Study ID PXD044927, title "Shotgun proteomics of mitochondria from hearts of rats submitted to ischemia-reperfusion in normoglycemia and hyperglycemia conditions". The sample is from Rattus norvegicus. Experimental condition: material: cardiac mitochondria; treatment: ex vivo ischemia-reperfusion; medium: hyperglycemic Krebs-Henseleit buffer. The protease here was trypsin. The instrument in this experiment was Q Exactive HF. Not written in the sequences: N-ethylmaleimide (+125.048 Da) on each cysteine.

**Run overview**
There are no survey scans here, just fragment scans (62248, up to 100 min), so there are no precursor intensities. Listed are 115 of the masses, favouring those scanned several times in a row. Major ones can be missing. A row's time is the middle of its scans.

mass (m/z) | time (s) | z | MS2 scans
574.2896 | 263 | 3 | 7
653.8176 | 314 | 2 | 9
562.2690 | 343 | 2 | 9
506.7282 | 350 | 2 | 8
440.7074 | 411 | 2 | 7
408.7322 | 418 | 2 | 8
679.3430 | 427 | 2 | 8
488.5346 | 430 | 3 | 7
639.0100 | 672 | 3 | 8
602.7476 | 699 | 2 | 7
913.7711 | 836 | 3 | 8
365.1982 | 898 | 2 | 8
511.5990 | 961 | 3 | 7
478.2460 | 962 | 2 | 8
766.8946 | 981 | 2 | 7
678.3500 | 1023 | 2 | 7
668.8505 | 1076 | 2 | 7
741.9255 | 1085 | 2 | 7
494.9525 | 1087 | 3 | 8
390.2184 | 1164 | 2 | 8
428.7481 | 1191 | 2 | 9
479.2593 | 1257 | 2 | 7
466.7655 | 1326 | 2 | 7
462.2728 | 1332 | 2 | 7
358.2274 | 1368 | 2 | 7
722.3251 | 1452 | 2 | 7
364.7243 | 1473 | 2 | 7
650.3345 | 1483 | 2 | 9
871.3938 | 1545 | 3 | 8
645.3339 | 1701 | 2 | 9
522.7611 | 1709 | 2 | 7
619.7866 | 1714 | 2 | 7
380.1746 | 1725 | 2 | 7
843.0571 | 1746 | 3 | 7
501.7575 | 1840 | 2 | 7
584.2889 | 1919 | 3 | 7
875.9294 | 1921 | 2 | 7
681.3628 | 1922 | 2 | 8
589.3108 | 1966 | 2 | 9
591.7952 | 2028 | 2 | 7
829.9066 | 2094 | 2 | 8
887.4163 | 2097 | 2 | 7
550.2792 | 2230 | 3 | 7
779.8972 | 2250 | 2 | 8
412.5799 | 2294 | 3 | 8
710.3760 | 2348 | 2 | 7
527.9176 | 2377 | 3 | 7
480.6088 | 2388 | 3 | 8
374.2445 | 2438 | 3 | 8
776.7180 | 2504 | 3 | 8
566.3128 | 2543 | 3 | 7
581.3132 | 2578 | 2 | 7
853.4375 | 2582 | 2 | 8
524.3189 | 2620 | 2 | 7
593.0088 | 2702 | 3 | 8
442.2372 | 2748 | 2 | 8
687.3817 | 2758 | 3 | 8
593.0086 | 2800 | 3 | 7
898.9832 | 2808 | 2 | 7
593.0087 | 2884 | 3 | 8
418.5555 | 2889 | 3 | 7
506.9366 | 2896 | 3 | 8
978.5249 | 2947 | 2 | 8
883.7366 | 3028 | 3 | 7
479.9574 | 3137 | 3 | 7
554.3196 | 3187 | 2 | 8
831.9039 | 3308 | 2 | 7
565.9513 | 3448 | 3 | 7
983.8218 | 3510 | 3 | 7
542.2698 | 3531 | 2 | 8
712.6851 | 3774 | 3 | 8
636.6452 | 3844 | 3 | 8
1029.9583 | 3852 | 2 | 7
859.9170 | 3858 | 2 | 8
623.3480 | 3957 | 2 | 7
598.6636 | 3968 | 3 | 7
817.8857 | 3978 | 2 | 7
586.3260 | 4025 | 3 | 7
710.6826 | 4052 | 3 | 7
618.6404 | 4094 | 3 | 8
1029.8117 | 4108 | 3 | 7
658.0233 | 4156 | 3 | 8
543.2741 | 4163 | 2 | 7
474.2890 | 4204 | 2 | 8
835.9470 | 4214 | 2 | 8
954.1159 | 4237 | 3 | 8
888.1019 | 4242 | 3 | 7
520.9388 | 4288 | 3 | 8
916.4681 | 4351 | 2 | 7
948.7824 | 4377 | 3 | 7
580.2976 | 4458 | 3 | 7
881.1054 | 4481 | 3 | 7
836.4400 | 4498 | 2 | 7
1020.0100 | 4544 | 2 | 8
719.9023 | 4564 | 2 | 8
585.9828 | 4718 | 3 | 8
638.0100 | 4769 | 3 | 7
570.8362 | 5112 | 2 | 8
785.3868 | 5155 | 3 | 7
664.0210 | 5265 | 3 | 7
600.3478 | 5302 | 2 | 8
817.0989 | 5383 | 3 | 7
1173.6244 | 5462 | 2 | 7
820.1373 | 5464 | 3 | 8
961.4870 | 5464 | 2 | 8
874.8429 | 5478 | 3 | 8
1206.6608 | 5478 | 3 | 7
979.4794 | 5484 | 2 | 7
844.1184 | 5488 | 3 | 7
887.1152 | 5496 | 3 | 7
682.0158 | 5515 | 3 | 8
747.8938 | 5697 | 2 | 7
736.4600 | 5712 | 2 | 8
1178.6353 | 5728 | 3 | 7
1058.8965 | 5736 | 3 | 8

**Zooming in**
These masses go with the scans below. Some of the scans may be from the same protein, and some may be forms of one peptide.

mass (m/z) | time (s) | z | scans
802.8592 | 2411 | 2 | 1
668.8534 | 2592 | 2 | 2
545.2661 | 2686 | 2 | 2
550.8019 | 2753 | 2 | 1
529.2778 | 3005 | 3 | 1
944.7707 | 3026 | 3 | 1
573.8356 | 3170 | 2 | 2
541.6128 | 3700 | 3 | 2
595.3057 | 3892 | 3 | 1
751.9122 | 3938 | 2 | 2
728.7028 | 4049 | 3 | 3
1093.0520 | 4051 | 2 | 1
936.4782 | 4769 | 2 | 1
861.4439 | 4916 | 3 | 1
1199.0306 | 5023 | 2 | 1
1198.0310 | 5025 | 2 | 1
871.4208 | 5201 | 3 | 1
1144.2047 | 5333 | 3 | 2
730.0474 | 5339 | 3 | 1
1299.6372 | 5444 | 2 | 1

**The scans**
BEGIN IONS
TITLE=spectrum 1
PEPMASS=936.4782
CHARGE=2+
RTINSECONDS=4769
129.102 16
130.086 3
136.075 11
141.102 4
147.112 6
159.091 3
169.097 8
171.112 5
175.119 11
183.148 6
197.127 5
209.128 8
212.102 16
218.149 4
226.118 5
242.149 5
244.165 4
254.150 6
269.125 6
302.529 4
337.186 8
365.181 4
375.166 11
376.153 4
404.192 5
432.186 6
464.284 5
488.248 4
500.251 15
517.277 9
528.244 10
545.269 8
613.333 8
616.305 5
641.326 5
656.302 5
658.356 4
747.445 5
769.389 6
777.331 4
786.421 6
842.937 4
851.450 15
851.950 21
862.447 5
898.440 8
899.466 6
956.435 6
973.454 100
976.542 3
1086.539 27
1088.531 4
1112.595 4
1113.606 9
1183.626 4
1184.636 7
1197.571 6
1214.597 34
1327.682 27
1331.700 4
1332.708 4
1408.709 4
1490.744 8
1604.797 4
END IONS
Assigned peaks: 175.119 (y1 +R), 777.331 (y5), 973.454 (y7 +PV), 1086.539 (y8 +I), 1214.597 (y9 +Q), 1327.682 (y10 +L), 1490.744 (y11 +Y), 1604.797 (y12 +N), 171.112 (b2 +LG), 545.269 (b5 +PNY), 658.356 (b6 +L), 786.421 (b7 +Q), 956.435 (y7-NH3), 1197.571 (y9-NH3), 365.181 (b4-NH3), 528.244 (b5-NH3), 641.326 (b6-NH3), 769.389 (b7-NH3), 517.277 (a5), 197.127 (internal-PV), 212.102 (internal-PN), 242.149 (internal-LQ), 269.125 (internal-GPN), 375.166 (internal-PNY), 432.186 (internal-GPNY), 488.248 (internal-PNYL), 616.305 (internal-PNYLQ), 136.075 (immonium Y)
Assignment: LGPNYLQIPVNCPYR
Match confidence: very strong
From: Catalase (Cat, P04762)

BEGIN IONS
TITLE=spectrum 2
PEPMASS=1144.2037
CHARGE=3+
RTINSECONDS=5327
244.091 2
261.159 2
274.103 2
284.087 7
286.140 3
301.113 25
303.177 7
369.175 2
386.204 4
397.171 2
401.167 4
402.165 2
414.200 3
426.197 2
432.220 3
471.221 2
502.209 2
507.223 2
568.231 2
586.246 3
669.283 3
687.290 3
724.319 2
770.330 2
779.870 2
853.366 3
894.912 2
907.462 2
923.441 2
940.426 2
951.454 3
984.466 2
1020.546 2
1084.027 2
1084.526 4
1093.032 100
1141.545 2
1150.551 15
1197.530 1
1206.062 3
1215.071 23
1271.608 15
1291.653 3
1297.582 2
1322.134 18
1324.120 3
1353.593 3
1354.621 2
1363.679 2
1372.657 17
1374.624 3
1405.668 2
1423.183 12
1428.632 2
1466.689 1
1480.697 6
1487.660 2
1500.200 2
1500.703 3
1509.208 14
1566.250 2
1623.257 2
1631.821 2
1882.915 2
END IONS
Assigned peaks: 303.177 (y2 +QR), 432.220 (y3 +E), 724.319 (y5 +YE), 853.366 (y6 +E), 779.870 (y12 2+), 894.912 (y14 2+ +TE), 951.454 (y15 2+ +I), 1093.032 (y18 2+ +PSV), 1150.551 (y19 2+ +D), 1215.071 (y20 2+ +E), 1271.608 (y21 2+ +L), 1322.134 (y22 2+ +T), 1372.657 (y23 2+ +T), 1423.183 (y24 2+ +T), 1480.697 (y25 2+ +D), 1509.208 (y26 2+ +G), 1623.257 (y28 2+ +DL), 301.113 (b3 +GQD), 414.200 (b4 +L), 471.221 (b5 +G), 586.246 (b6 +D), 687.290 (b7 +T), 1500.200 (b27 2+), 1297.582 (y10-NH3), 1428.632 (y11-NH3), 1084.027 (y18-H2O 2+), 1084.526 (y18-NH3 2+), 1141.545 (y19-H2O 2+), 1206.062 (y20-H2O 2+), 1500.703 (y26-NH3 2+), 284.087 (b3-NH3), 397.171 (b4-NH3), 568.231 (b6-H2O), 669.283 (b7-H2O), 770.330 (b8-H2O), 984.466 (b10-H2O), 386.204 (a4), 244.091 (internal-QD), 274.103 (internal-GDT), 286.140 (internal-DLG), 401.167 (internal-DLGD)
Assignment: GQDLGDTTTLEDPSVITEIMSAFREYEEQR
Match confidence: very strong
From: Acetyl-coenzyme A synthetase (Acss1, D3ZZN3)

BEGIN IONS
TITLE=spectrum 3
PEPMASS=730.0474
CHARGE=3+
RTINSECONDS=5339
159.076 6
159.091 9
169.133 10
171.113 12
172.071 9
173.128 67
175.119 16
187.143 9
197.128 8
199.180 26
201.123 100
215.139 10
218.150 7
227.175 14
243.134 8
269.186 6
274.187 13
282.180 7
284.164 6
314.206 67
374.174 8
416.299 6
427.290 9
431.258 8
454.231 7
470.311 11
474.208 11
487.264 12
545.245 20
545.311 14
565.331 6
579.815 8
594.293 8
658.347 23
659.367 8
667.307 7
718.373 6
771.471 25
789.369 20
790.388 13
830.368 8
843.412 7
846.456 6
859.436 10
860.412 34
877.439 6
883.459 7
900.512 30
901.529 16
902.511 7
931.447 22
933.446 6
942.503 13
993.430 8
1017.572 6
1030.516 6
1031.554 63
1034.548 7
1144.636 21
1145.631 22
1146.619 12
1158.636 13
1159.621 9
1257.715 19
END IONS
Assigned peaks: 175.119 (y1 +R), 474.208 (y3 +CA), 545.245 (y4 +A), 789.369 (y6 +ML), 860.412 (y7 +A), 931.447 (y8 +A), 1030.516 (y9 +V), 171.113 (b2 +VA), 594.293 (b5 +IYM[Oxidation]), 877.439 (b8 +PVS), 1158.636 (b11 +PLA), 1257.715 (b12 +V), 859.436 (b8-H2O)
Assignment: VAIYM[Oxidation]PVSPLAVAAMLACAR
Match confidence: very strong
From: Acetyl-coenzyme A synthetase (Acss1, D3ZZN3)
Likely also present: TVLIMELINNVAK (2+), giving 201.123 (b2), 218.150 (y2), 314.206 (b3), 427.290 (b4), 431.258 (y4), 771.471 (y7), 900.512 (y8), 1031.554 (y9), 1144.636 (y10)

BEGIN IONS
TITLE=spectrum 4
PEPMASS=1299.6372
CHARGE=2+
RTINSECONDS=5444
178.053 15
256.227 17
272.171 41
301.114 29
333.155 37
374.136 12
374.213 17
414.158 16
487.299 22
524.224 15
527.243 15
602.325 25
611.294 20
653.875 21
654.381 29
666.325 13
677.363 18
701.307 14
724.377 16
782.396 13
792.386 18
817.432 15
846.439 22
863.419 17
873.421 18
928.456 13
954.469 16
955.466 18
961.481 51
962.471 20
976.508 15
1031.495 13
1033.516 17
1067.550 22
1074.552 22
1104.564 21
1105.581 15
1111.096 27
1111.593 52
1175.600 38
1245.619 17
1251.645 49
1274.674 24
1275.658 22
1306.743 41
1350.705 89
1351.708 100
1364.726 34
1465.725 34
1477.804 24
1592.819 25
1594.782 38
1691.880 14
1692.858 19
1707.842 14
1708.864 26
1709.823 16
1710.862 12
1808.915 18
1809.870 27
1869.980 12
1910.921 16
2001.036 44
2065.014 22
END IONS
Assigned peaks: 611.294 (y5), 724.377 (y6 +I), 954.469 (y8 +TE), 1067.550 (y9 +I), 1350.705 (y12 +PSV), 1465.725 (y13 +D), 1594.782 (y14 +E), 1707.842 (y15 +L), 1808.915 (y16 +T), 955.466 (y17 2+ +T), 301.114 (b3 +GQD), 1351.708 (y12 M+1)
Assignment: GQDLGDTTTLEDPSVITEIMSAFR as its M+2 isotope
Match confidence: strong
From: Acetyl-coenzyme A synthetase (Acss1, D3ZZN3)

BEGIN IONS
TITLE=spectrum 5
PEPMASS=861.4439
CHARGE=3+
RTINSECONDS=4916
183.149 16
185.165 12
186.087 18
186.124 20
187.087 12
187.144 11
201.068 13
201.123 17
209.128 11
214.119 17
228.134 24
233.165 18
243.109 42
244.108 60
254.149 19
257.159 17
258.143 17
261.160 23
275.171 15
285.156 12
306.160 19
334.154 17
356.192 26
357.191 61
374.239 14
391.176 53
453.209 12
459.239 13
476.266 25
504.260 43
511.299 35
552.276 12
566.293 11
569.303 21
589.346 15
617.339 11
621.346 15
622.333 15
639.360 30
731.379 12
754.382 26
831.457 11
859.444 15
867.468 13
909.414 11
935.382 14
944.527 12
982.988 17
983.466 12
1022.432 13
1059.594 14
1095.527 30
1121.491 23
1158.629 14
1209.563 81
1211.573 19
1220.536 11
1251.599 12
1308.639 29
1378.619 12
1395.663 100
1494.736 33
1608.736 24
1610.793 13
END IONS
Assigned peaks: 275.171 (y2 +QK), 374.239 (y3 +V), 511.299 (y4 +H), 639.360 (y5 +Q), 754.382 (y6 +D), 867.468 (y7 +L), 1095.527 (y8 +C), 1209.563 (y9 +N), 1308.639 (y10 +V), 1395.663 (y11 +S), 1494.736 (y12 +V), 357.191 (b3 +IGW), 504.260 (b4 +F), 617.339 (b5 +L), 731.379 (b7 +GG), 859.444 (b8 +Q), 257.159 (y2-H2O), 258.143 (y2-NH3), 622.333 (y5-NH3), 476.266 (a4), 589.346 (a5), 186.087 (internal-GQ), 186.124 (internal-NV-CO), 214.119 (internal-NV), 228.134 (internal-LN), 233.165 (internal-FL-CO), 243.109 (internal-GGQ), 244.108 (internal-GW), 261.160 (internal-FL), 306.160 (internal-WF-CO), 334.154 (internal-WF), 356.192 (internal-QLN), 391.176 (internal-GWF)
Assignment: IGWFLGGQLNVSVNCLDQHVQK as its M+2 isotope
Match confidence: strong
Alternative assignments: IGWFLGGQLN[Deamidated]VSVNCLDQHVQK as its M+1 isotope - very weak
From: Acetyl-coenzyme A synthetase (Acss1, D3ZZN3)

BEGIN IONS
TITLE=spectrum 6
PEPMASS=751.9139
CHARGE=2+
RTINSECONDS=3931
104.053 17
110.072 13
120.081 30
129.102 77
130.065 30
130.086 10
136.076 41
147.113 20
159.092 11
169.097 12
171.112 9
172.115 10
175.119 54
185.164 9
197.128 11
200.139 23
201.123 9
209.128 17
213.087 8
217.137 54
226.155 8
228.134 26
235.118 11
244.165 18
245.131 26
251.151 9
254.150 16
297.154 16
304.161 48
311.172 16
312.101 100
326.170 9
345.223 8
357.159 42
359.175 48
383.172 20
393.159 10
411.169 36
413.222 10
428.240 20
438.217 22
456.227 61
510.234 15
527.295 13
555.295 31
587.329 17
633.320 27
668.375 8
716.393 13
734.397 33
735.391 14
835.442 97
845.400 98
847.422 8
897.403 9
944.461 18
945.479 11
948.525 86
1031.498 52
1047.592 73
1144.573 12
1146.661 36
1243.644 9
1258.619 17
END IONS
Assigned peaks: 175.119 (y1 +R), 345.223 (y3 +GL), 587.329 (y5 +NQ), 734.397 (y6 +F), 835.442 (y7 +T), 948.525 (y8 +I), 1047.592 (y9 +V), 1146.661 (y10 +V), 357.159 (b2 +CK), 456.227 (b3 +V), 555.295 (b4 +V), 668.375 (b5 +I), 438.217 (b3-H2O), 120.081 (immonium F)
Assignment: CKVVITFNQGLR
Match confidence: very strong
From: Acetyl-coenzyme A synthetase (Acss1, D3ZZN3)

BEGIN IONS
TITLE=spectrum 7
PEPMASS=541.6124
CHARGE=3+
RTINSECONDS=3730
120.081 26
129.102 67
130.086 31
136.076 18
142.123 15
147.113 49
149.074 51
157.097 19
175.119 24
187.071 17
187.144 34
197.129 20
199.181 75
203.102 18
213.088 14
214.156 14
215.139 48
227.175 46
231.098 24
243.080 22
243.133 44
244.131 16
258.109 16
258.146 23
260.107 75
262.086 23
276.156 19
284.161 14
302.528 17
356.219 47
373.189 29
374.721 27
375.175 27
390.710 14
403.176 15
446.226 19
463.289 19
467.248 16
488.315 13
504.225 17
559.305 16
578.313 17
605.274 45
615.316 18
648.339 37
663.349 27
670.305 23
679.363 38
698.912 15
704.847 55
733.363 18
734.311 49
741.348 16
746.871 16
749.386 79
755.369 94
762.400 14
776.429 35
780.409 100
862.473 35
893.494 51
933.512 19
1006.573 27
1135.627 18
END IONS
Assigned peaks: 175.119 (y1 +R), 403.176 (y2 +C), 504.225 (y3 +T), 605.274 (y4 +T), 734.311 (y5 +E), 704.847 (y10 2+), 755.369 (y11 2+ +T), 215.139 (b2 +IT), 663.349 (b5 +YRE), 776.429 (b6 +L), 197.129 (b2-H2O), 187.144 (a2), 356.219 (internal-ELL), 136.076 (immonium Y)
Assignment: ITYRELLETTCR
Match confidence: very strong
From: Acetyl-coenzyme A synthetase (Acss1, D3ZZN3)
Likely also present: MQLLEIITTDKTSK (3+), giving 147.113 (y1), 260.107 (b2), 373.189 (b3), 463.289 (y4), 578.313 (y5), 615.316 (b5), 679.363 (y6), 780.409 (y7), 893.494 (y8), 1006.573 (y9), 1135.627 (y10)

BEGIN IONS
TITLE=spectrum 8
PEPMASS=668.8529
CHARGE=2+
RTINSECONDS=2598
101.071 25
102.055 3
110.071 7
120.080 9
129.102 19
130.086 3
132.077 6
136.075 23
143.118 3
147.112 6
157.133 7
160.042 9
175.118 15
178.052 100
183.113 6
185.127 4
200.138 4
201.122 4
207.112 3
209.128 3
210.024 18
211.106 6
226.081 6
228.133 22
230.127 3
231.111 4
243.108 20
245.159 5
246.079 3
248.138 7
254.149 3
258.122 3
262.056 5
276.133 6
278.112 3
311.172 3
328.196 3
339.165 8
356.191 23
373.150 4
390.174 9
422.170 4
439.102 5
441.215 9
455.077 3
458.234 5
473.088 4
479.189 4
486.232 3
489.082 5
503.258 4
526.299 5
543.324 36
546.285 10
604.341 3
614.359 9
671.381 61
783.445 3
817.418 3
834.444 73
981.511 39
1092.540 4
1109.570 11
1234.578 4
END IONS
Assigned peaks: 175.118 (y1 +R), 543.324 (y5), 614.359 (y6 +A), 671.381 (y7 +G), 834.444 (y8 +Y), 981.511 (y9 +F), 1109.570 (y10 +Q), 228.133 (b2 +IN), 356.191 (b3 +Q), 503.258 (b4 +F), 526.299 (y5-NH3), 817.418 (y8-NH3), 1092.540 (y10-NH3), 546.285 (y10-H2O 2+), 211.106 (b2-NH3), 339.165 (b3-NH3), 486.232 (b4-NH3), 200.138 (a2), 328.196 (a3), 243.108 (internal-NQ), 248.138 (internal-QF-CO), 276.133 (internal-QF), 390.174 (internal-NQF), 101.071 (immonium Q), 120.080 (immonium F), 136.075 (immonium Y)
Assignment: INQFYGAPTAVR
Match confidence: very strong
From: Acetyl-coenzyme A synthetase (Acss1, D3ZZN3)

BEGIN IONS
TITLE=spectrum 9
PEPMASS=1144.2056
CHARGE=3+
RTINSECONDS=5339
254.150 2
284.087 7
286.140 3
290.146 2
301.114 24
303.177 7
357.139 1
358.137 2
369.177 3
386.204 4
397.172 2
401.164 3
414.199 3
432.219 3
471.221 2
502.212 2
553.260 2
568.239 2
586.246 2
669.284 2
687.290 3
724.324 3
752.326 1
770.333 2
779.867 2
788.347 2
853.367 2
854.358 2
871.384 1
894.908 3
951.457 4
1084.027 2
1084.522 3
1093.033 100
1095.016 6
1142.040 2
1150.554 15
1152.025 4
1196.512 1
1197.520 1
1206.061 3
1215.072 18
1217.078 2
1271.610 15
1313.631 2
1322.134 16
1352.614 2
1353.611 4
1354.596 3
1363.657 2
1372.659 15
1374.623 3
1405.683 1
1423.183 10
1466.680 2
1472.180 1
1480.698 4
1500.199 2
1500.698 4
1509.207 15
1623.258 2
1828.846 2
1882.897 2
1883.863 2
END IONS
The same precursor as scan 2 and at about the same time. Shared peaks include scan 2's y20 2+, y21 2+, y22 2+, y23 2+, y24 2+, y25 2+, y26 2+ and y28 2+.
Assigned peaks: 303.177 (y2 +QR), 432.219 (y3 +E), 724.324 (y5 +YE), 853.367 (y6 +E), 779.867 (y12 2+), 894.908 (y14 2+ +TE), 951.457 (y15 2+ +I), 1093.033 (y18 2+ +PSV), 1150.554 (y19 2+ +D), 1215.072 (y20 2+ +E), 1271.610 (y21 2+ +L), 1322.134 (y22 2+ +T), 1372.659 (y23 2+ +T), 1423.183 (y24 2+ +T), 1480.698 (y25 2+ +D), 1509.207 (y26 2+ +G), 1623.258 (y28 2+ +DL), 301.114 (b3 +GQD), 414.199 (b4 +L), 471.221 (b5 +G), 586.246 (b6 +D), 687.290 (b7 +T), 788.347 (b8 +T), 1500.199 (b27 2+), 1084.027 (y18-H2O 2+), 1084.522 (y18-NH3 2+), 1142.040 (y19-NH3 2+), 1206.061 (y20-H2O 2+), 1313.631 (y22-NH3 2+), 1363.657 (y23-H2O 2+), 1472.180 (y25-NH3 2+), 1500.698 (y26-NH3 2+), 284.087 (b3-NH3), 397.172 (b4-NH3), 568.239 (b6-H2O), 669.284 (b7-H2O), 770.333 (b8-H2O), 871.384 (b9-H2O), 386.204 (a4), 286.140 (internal-DLG), 401.164 (internal-DLGD)
Assignment: GQDLGDTTTLEDPSVITEIMSAFREYEEQR
Match confidence: very strong
From: Acetyl-coenzyme A synthetase (Acss1, D3ZZN3)

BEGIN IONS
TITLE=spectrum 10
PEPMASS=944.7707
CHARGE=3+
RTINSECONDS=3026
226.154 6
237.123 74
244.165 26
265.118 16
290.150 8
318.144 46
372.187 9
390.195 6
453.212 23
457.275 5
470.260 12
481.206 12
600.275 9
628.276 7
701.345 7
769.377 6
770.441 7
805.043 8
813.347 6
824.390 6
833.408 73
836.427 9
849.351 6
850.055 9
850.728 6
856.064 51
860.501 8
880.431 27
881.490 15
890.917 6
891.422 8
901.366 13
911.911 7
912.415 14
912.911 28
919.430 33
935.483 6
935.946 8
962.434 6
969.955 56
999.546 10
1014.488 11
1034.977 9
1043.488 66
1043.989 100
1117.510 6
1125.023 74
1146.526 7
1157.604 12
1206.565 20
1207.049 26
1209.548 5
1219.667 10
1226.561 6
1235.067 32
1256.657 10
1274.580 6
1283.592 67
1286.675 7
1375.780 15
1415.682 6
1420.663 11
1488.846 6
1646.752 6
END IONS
Assigned peaks: 1014.488 (y9), 769.377 (y13 2+), 833.408 (y15 2+ +GA), 890.917 (y16 2+ +D), 919.430 (y17 2+ +G), 969.955 (y18 2+ +T), 1043.488 (y19 2+ +F), 1125.023 (y20 2+ +Y), 1206.565 (y21 2+ +Y), 1235.067 (y22 2+ +G), 1283.592 (y23 2+ +P), 856.064 (y23 3+), 265.118 (b2 +TY), 1034.977 (y19-NH3 2+), 1274.580 (y23-H2O 2+), 237.123 (a2), 318.144 (internal-YPG), 481.206 (internal-YPGY), 628.276 (internal-PGYYF), 891.422 (y16 2+ M+1), 1043.989 (y19 2+ M+1)
Assignment: TYPGYYFTGDGAHRTEGGYYQITGR as its M+2 isotope
Match confidence: strong
From: Acetyl-coenzyme A synthetase (Acss1, D3ZZN3)

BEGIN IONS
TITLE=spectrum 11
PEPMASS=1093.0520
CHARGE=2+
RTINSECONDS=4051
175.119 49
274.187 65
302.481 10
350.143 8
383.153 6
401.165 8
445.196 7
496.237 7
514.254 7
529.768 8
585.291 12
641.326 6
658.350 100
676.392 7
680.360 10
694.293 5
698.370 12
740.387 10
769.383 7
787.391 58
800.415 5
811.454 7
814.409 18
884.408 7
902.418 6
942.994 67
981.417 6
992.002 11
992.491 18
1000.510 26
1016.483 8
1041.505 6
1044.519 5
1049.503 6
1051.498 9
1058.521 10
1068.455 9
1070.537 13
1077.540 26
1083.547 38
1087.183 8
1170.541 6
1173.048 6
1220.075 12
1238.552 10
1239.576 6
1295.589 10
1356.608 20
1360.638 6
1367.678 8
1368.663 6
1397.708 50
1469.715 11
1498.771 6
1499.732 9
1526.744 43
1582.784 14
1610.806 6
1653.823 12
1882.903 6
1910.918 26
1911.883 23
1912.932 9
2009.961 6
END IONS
Assigned peaks: 175.119 (y1 +R), 274.187 (y2 +V), 658.350 (y6), 787.391 (y7 +E), 902.418 (y8 +D), 1058.521 (y9 +R), 529.768 (y9 2+), 800.415 (y13 2+), 942.994 (y16 2+ +TIA), 1000.510 (y17 2+ +D), 401.165 (b4), 514.254 (b5 +I), 585.291 (b6 +A), 698.370 (b7 +L), 811.454 (b8 +I), 1397.708 (b12), 1526.744 (b13 +E), 1910.918 (b17), 2009.961 (b18 +V), 641.326 (y6-NH3), 769.383 (y7-H2O), 884.408 (y8-H2O), 1041.505 (y9-NH3), 1170.541 (y10-NH3), 1356.608 (y11-NH3), 1469.715 (y12-NH3), 1582.784 (y13-NH3), 1653.823 (y14-NH3), 992.002 (y17-NH3 2+), 383.153 (b4-H2O), 496.237 (b5-H2O), 680.360 (b7-H2O), 1882.903 (a17), 1083.547 (precursor-H2O 2+)
Assignment: SPDTIALIWERDEPGTEVR as its M+1 isotope
Match confidence: very strong
From: Acetyl-coenzyme A synthetase (Acss1, D3ZZN3)

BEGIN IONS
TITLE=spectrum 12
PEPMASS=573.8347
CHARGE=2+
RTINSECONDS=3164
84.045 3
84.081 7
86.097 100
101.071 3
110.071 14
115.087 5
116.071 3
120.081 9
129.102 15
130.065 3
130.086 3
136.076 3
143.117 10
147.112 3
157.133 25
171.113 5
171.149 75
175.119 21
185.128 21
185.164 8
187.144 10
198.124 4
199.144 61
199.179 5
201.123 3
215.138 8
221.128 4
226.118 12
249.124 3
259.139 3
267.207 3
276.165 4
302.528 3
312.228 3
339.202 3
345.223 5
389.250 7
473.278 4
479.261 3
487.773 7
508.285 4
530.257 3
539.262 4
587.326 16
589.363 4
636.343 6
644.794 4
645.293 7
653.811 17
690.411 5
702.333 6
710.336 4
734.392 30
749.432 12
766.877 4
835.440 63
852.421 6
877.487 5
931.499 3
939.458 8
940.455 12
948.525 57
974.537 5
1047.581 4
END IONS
Against scan 6, this peptide measures about 356.16 Da lighter. Recurring here: scan 6's y1, y3, y5, y6, y7, y8 and y9.
Assigned peaks: 175.119 (y1 +R), 345.223 (y3 +GL), 473.278 (y4 +Q), 587.326 (y5 +N), 734.392 (y6 +F), 835.440 (y7 +T), 948.525 (y8 +I), 1047.581 (y9 +V), 199.144 (b2 +VV), 312.228 (b3 +I), 931.499 (y8-NH3), 171.149 (a2), 143.117 (internal-GL-CO), 171.113 (internal-GL), 187.144 (internal-IT-CO), 215.138 (internal-IT), 221.128 (internal-TF-CO), 249.124 (internal-TF), 84.045 (immonium Q-NH3), 86.097 (immonium L/I), 101.071 (immonium Q), 120.081 (immonium F)
Assignment: VVITFNQGLR
Match confidence: very strong
From: Acetyl-coenzyme A synthetase (Acss1, D3ZZN3)

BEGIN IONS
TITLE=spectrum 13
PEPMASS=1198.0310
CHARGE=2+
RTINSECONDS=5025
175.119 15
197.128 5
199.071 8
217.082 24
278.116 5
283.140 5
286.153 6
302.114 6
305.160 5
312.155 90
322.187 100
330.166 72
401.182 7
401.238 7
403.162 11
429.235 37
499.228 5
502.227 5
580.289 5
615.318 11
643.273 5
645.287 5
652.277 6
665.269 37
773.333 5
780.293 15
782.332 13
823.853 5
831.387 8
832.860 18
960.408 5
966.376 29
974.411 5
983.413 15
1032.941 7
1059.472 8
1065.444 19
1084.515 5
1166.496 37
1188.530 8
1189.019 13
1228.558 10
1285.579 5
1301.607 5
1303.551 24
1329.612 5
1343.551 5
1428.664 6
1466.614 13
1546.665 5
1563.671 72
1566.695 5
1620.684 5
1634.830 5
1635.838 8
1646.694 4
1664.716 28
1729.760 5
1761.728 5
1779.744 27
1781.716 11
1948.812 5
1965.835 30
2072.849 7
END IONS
Assigned peaks: 175.119 (y1 +R), 322.187 (y2 +F), 665.269 (y4 +CD), 780.293 (y5 +D), 966.376 (y6 +W), 1065.444 (y7 +V), 1166.496 (y8 +T), 1303.551 (y9 +H), 652.277 (y9 2+), 1466.614 (y10 +Y), 1563.671 (y11 +P), 782.332 (y11 2+), 1664.716 (y12 +T), 832.860 (y12 2+), 1779.744 (y13 +D), 1965.835 (y14 +W), 983.413 (y14 2+), 1032.941 (y15 2+ +V), 217.082 (b2 +DT), 330.166 (b3 +L), 429.235 (b4 +V), 615.318 (b5 +W), 831.387 (b7 +DT), 1228.558 (b10 +PYH), 1329.612 (b11 +T), 1428.664 (b12 +V), 2072.849 (b16), 305.160 (y2-NH3), 643.273 (y9-H2O 2+), 773.333 (y11-H2O 2+), 1646.694 (y12-H2O), 823.853 (y12-H2O 2+), 1761.728 (y13-H2O), 1948.812 (y14-NH3), 974.411 (y14-H2O 2+), 199.071 (b2-H2O), 312.155 (b3-H2O), 401.238 (a4), 1301.607 (a11), 1188.530 (precursor-H2O 2+), 1189.019 (precursor-NH3 2+), 286.153 (internal-VW), 302.114 (internal-WD), 401.182 (internal-VWD), 403.162 (internal-WDT), 499.228 (internal-TPYH), 502.227 (internal-VWDT)
Assignment: DTLVWDTPYHTVWDCDFR as its M+1 isotope
Match confidence: very strong
From: Acetyl-coenzyme A synthetase (Acss1, D3ZZN3)

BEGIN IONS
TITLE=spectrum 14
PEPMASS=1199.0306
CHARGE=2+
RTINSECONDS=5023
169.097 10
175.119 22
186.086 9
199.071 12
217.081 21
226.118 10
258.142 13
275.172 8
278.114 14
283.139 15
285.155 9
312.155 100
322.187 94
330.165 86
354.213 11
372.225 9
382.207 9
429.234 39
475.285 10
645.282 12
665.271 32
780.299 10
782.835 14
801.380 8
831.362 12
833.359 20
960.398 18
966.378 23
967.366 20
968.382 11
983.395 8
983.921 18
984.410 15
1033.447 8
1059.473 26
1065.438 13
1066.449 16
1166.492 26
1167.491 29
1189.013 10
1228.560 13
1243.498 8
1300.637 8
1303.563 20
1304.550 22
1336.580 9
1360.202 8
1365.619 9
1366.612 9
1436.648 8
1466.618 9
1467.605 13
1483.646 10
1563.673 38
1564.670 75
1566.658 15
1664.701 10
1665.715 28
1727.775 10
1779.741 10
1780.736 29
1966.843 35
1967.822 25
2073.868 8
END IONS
Assigned peaks: 175.119 (y1 +R), 322.187 (y2 +F), 665.271 (y4 +CD), 780.299 (y5 +D), 966.378 (y6 +W), 1065.438 (y7 +V), 1166.492 (y8 +T), 1303.563 (y9 +H), 1466.618 (y10 +Y), 1563.673 (y11 +P), 1664.701 (y12 +T), 1779.741 (y13 +D), 217.081 (b2 +DT), 330.165 (b3 +L), 429.234 (b4 +V), 1228.560 (b10), 199.071 (b2-H2O), 312.155 (b3-H2O), 1189.013 (precursor-NH3 2+), 1066.449 (y7 M+1), 1167.491 (y8 M+1), 1564.670 (y11 M+1), 1665.715 (y12 M+1), 1780.736 (y13 M+1)
Assignment: DTLVWDTPYHTVWDCDFR as its M+3 isotope
Match confidence: very strong
From: Acetyl-coenzyme A synthetase (Acss1, D3ZZN3)

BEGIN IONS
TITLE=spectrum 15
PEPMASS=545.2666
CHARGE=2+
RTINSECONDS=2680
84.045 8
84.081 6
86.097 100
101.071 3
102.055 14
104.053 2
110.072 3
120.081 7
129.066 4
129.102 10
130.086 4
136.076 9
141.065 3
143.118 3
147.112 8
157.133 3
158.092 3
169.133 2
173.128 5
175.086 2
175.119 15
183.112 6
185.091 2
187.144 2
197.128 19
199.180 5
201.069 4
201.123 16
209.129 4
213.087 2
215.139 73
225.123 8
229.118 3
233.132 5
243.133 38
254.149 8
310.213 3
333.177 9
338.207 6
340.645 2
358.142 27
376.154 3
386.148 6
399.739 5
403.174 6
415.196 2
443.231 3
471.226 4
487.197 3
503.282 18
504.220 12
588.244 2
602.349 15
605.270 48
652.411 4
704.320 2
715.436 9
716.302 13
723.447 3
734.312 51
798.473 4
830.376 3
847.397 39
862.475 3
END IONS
Relative to scan 7, the neutral mass is about 533.30 Da lighter. Recurring here: that scan's y1, y2, y3, y4 and y5. Moved by the same mass: that scan's b6 to 243.133 (b2 here).
Assigned peaks: 175.119 (y1 +R), 403.174 (y2 +C), 504.220 (y3 +T), 605.270 (y4 +T), 734.312 (y5 +E), 847.397 (y6 +L), 243.133 (b2 +EL), 158.092 (y1-NH3), 386.148 (y2-NH3), 487.197 (y3-NH3), 588.244 (y4-NH3), 716.302 (y5-H2O), 830.376 (y6-NH3), 415.196 (y6-H2O 2+), 225.123 (b2-H2O), 338.207 (b3-H2O), 102.055 (a1), 215.139 (a2), 84.045 (immonium E-H2O), 86.097 (immonium L/I)
Assignment: ELLETTCR
Match confidence: very strong
From: Acetyl-coenzyme A synthetase (Acss1, D3ZZN3)

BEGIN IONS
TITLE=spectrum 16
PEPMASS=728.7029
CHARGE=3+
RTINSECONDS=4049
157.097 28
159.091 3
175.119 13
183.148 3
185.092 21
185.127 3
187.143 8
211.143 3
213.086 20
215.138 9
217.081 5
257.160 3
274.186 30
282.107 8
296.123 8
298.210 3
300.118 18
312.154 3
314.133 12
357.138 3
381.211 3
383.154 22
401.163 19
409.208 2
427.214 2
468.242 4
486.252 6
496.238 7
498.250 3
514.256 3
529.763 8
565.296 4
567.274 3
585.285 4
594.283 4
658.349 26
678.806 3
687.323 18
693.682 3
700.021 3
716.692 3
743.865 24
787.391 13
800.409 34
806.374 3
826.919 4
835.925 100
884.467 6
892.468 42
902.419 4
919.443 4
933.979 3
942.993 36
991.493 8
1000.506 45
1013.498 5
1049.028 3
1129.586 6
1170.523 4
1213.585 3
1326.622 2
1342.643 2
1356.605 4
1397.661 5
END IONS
Assigned peaks: 175.119 (y1 +R), 274.186 (y2 +V), 658.349 (y6), 787.391 (y7 +E), 902.419 (y8 +D), 529.763 (y9 2+ +R), 594.283 (y10 2+ +E), 687.323 (y11 2+ +W), 743.865 (y12 2+ +I), 800.409 (y13 2+ +L), 835.925 (y14 2+ +A), 892.468 (y15 2+ +I), 942.993 (y16 2+ +T), 1000.506 (y17 2+ +D), 1049.028 (y18 2+ +P), 185.092 (b2 +SP), 300.118 (b3 +D), 401.163 (b4 +T), 585.285 (b6 +IA), 257.160 (y2-NH3), 1170.523 (y10-NH3), 1356.605 (y11-NH3), 678.806 (y11-NH3 2+), 826.919 (y14-H2O 2+), 933.979 (y16-H2O 2+), 991.493 (y17-H2O 2+), 282.107 (b3-H2O), 383.154 (b4-H2O), 496.238 (b5-H2O), 567.274 (b6-H2O), 157.097 (a2), 185.127 (internal-IA), 187.143 (internal-TI-CO), 213.086 (internal-PD), 215.138 (internal-TI), 217.081 (internal-DT), 296.123 (internal-PDT-H2O), 298.210 (internal-IAL), 314.133 (internal-PDT), 427.214 (internal-PDTI), 498.250 (internal-PDTIA), 159.091 (immonium W)
Assignment: SPDTIALIWERDEPGTEVR
Match confidence: very strong
From: Acetyl-coenzyme A synthetase (Acss1, D3ZZN3)

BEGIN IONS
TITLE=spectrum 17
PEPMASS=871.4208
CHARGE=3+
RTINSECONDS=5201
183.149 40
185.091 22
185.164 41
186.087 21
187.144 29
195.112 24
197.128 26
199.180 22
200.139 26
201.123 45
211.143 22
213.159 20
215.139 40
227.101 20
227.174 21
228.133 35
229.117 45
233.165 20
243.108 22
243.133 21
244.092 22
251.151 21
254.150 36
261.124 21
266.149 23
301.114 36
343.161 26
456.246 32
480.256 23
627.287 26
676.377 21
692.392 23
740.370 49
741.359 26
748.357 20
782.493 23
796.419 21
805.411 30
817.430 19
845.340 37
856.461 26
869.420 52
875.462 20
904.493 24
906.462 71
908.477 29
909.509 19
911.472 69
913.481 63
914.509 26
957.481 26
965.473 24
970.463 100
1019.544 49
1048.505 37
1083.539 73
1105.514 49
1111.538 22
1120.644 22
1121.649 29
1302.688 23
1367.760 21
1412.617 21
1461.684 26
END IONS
Assigned peaks: 480.256 (y4), 627.287 (y5 +M[Oxidation]), 740.370 (y6 +I), 869.420 (y7 +E), 970.463 (y8 +T), 1083.539 (y9 +I), 741.359 (y13 2+), 186.087 (b2 +GQ), 301.114 (b3 +D), 676.377 (y6-CH4SO), 906.462 (y8-CH4SO), 1019.544 (y9-CH4SO), 1412.617 (b14-H2O)
Assignment: GQDLGDTTTLEDPSVITEIM[Oxidation]SAFR
Match confidence: strong
From: Acetyl-coenzyme A synthetase (Acss1, D3ZZN3)

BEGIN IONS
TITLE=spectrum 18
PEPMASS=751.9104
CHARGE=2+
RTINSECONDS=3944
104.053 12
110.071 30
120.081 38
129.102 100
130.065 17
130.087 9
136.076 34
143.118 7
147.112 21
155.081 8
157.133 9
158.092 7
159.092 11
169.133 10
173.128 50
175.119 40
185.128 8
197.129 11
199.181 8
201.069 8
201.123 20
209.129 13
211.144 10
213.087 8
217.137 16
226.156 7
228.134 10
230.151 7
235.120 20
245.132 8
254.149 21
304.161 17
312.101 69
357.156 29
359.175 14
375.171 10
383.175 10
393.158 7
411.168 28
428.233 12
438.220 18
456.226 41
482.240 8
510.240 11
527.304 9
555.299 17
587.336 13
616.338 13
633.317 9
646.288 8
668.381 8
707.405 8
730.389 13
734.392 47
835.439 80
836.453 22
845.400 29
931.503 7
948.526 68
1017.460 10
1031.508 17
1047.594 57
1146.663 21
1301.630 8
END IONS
Same precursor as scan 6 and at about the same time. Recurring here: scan 6's b5, y1, y5, y6, y7, y8, y9 and y10.
Assigned peaks: 175.119 (y1 +R), 587.336 (y5), 734.392 (y6 +F), 835.439 (y7 +T), 948.526 (y8 +I), 1047.594 (y9 +V), 1146.663 (y10 +V), 357.156 (b2 +CK), 456.226 (b3 +V), 555.299 (b4 +V), 668.381 (b5 +I), 158.092 (y1-NH3), 931.503 (y8-NH3), 438.220 (b3-H2O), 201.069 (a1), 428.233 (a3), 527.304 (a4), 120.081 (immonium F)
Assignment: CKVVITFNQGLR
Match confidence: very strong
From: Acetyl-coenzyme A synthetase (Acss1, D3ZZN3)

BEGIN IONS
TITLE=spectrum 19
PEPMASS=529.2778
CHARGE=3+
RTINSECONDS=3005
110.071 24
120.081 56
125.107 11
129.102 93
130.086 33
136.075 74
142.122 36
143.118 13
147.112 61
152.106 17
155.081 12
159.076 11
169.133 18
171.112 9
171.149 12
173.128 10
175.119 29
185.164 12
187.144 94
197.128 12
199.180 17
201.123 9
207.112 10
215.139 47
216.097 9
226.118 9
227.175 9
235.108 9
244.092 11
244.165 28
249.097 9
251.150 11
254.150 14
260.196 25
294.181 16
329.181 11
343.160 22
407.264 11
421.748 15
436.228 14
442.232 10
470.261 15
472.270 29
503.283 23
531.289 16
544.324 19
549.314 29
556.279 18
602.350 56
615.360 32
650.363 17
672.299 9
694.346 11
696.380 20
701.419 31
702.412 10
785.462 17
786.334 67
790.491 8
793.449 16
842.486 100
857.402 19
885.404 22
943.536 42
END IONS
Assigned peaks: 147.112 (y1 +K), 260.196 (y2 +L), 503.283 (y4 +NE), 602.350 (y5 +V), 701.419 (y6 +V), 672.299 (b6), 786.334 (b7 +N), 885.404 (b8 +V), 129.102 (y1-H2O), 130.086 (y1-NH3), 235.108 (b4-NH3 2+), 343.160 (internal-VNE), 442.232 (internal-VVNE)
Assignment: DDVRDANVVVNELK
Match confidence: very strong
From: Acetyl-coenzyme A synthetase (Acss1, D3ZZN3)

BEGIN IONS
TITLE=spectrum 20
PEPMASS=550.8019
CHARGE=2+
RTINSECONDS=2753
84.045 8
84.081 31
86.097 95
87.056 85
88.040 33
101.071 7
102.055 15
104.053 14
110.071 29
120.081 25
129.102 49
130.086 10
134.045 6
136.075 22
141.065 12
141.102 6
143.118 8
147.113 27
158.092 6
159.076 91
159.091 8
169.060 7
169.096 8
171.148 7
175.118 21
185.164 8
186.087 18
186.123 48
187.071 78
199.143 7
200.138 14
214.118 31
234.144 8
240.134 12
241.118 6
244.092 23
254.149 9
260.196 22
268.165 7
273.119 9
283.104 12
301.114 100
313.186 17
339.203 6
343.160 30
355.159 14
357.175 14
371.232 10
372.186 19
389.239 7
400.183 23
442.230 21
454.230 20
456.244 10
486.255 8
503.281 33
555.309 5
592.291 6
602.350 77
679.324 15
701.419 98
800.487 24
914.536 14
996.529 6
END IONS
Against scan 19, the neutral mass is about 485.22 Da lighter. Shared peaks include scan 19's y1, y2, y4, y5 and y6. Moved by the same mass: that scan's b6 to 187.071 (b2 here), b7 to 301.114 (b3 here), b8 to 400.183 (b4 here).
Assigned peaks: 147.113 (y1 +K), 260.196 (y2 +L), 389.239 (y3 +E), 503.281 (y4 +N), 602.350 (y5 +V), 701.419 (y6 +V), 800.487 (y7 +V), 914.536 (y8 +N), 187.071 (b2 +DA), 301.114 (b3 +N), 400.183 (b4 +V), 129.102 (y1-H2O), 130.086 (y1-NH3), 371.232 (y3-H2O), 486.255 (y4-NH3), 169.060 (b2-H2O), 283.104 (b3-H2O), 88.040 (a1), 159.076 (a2), 273.119 (a3), 372.186 (a4), 158.092 (internal-AN-CO), 171.148 (internal-VV-CO), 186.087 (internal-AN), 186.123 (internal-NV-CO), 199.143 (internal-VV), 214.118 (internal-NV), 244.092 (internal-NE), 313.186 (internal-NVV), 343.160 (internal-VNE), 357.175 (internal-NEL), 442.230 (internal-VVNE), 456.244 (internal-VNEL), 84.045 (immonium E-H2O), 84.081 (immonium K-NH3), 86.097 (immonium L/I), 87.056 (immonium N), 102.055 (immonium E)
Assignment: DANVVVNELK
Match confidence: very strong
From: Acetyl-coenzyme A synthetase (Acss1, D3ZZN3)

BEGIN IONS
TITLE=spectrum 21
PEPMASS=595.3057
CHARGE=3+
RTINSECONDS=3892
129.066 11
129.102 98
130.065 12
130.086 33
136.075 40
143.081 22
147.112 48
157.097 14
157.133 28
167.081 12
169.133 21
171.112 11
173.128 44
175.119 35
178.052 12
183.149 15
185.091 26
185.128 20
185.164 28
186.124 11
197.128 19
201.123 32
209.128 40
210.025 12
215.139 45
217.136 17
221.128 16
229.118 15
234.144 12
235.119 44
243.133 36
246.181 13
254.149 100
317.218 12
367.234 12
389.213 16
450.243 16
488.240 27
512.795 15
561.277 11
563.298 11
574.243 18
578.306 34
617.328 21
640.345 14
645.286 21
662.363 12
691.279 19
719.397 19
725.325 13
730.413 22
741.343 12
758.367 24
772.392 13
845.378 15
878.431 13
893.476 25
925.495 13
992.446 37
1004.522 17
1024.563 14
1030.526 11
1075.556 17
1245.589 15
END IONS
Assigned peaks: -
Assignment: not identified

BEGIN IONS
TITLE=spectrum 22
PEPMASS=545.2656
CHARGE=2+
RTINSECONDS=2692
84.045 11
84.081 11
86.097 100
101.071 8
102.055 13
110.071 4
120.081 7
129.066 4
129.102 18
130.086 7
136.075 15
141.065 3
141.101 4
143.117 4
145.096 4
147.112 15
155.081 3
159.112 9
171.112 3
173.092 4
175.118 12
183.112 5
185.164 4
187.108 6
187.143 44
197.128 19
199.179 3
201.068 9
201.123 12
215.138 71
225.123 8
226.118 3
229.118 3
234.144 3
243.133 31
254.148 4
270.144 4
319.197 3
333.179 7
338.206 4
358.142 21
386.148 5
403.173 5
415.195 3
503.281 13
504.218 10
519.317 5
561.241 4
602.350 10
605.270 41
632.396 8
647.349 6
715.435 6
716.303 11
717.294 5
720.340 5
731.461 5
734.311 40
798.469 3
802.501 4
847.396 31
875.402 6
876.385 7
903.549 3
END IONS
The same precursor as scan 15 and at about the same time. The peaks in common include that scan's b2, y1, y2, y3, y4, y5 and y6.
Assigned peaks: 175.118 (y1 +R), 403.173 (y2 +C), 504.218 (y3 +T), 605.270 (y4 +T), 734.311 (y5 +E), 847.396 (y6 +L), 243.133 (b2 +EL), 386.148 (y2-NH3), 716.303 (y5-H2O), 415.195 (y6-H2O 2+), 225.123 (b2-H2O), 338.206 (b3-H2O), 102.055 (a1), 215.138 (a2), 84.045 (immonium E-H2O), 86.097 (immonium L/I)
Assignment: ELLETTCR
Match confidence: very strong
From: Acetyl-coenzyme A synthetase (Acss1, D3ZZN3)

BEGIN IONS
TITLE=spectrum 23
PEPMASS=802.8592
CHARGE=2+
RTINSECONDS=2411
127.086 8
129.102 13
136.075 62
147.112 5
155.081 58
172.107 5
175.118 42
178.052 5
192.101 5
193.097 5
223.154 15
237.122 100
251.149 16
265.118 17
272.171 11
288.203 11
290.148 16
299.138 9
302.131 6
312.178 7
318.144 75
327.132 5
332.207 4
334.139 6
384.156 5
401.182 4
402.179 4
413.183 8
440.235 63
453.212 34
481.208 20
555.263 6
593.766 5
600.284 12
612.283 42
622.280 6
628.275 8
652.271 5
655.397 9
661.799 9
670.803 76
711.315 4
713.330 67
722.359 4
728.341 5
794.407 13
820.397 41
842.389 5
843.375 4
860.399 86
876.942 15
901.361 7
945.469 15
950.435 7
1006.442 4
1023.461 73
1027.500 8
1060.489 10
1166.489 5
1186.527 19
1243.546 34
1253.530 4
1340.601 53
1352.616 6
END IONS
Assigned peaks: 175.118 (y1 +R), 312.178 (y2 +H), 440.235 (y4 +GA), 555.263 (y5 +D), 612.283 (y6 +G), 713.330 (y7 +T), 860.399 (y8 +F), 1023.461 (y9 +Y), 1186.527 (y10 +Y), 593.766 (y10 2+), 1243.546 (y11 +G), 622.280 (y11 2+), 1340.601 (y12 +P), 670.803 (y12 2+), 265.118 (b2 +TY), 842.389 (y8-H2O), 843.375 (y8-NH3), 1006.442 (y9-NH3), 661.799 (y12-H2O 2+), 401.182 (b4-H2O), 237.122 (a2), 127.086 (internal-PG-CO), 155.081 (internal-PG), 299.138 (internal-YY-CO), 318.144 (internal-YPG), 327.132 (internal-YY), 384.156 (internal-GYY), 481.208 (internal-YPGY), 628.275 (internal-PGYYF), 136.075 (immonium Y)
Assignment: TYPGYYFTGDGAHR
Match confidence: very strong
From: Acetyl-coenzyme A synthetase (Acss1, D3ZZN3)

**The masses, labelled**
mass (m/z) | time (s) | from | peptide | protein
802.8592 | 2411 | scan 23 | TYPGYYFTGDGAHR | Acss1
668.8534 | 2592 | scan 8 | INQFYGAPTAVR | Acss1
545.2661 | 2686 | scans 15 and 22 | ELLETTCR | Acss1
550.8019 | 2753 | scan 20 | DANVVVNELK | Acss1
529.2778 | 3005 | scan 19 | DDVRDANVVVNELK | Acss1
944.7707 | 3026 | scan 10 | TYPGYYFTGDGAHRTEGGYYQITGR as its M+2 isotope | Acss1
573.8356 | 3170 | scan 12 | VVITFNQGLR | Acss1
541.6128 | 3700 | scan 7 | ITYRELLETTCR | Acss1
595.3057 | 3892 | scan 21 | unassigned | -
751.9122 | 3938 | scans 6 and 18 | CKVVITFNQGLR | Acss1
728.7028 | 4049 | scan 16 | SPDTIALIWERDEPGTEVR | Acss1
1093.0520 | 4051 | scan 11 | SPDTIALIWERDEPGTEVR as its M+1 isotope | Acss1
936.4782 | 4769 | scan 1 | LGPNYLQIPVNCPYR | Cat
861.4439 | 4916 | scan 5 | IGWFLGGQLNVSVNCLDQHVQK as its M+2 isotope | Acss1
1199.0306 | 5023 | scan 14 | DTLVWDTPYHTVWDCDFR as its M+3 isotope | Acss1
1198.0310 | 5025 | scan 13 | DTLVWDTPYHTVWDCDFR as its M+1 isotope | Acss1
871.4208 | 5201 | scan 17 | GQDLGDTTTLEDPSVITEIM[Oxidation]SAFR | Acss1
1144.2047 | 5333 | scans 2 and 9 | GQDLGDTTTLEDPSVITEIMSAFREYEEQR | Acss1
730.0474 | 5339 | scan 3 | VAIYM[Oxidation]PVSPLAVAAMLACAR | Acss1
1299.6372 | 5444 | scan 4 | GQDLGDTTTLEDPSVITEIMSAFR as its M+2 isotope | Acss1

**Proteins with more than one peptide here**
- Scans 2, 3, 4, 5, 6, 7, 8, 9, 10, 11, 12, 13, 14, 15, 16, 17, 18, 19, 20, 22 and 23: 15 peptides of Acetyl-coenzyme A synthetase (Acss1, D3ZZN3). These scans cover residues 72-89, 93-145, 161-180, 206-217, 374-385, 517-541, 593-606 and 649-678 of its 682 residues.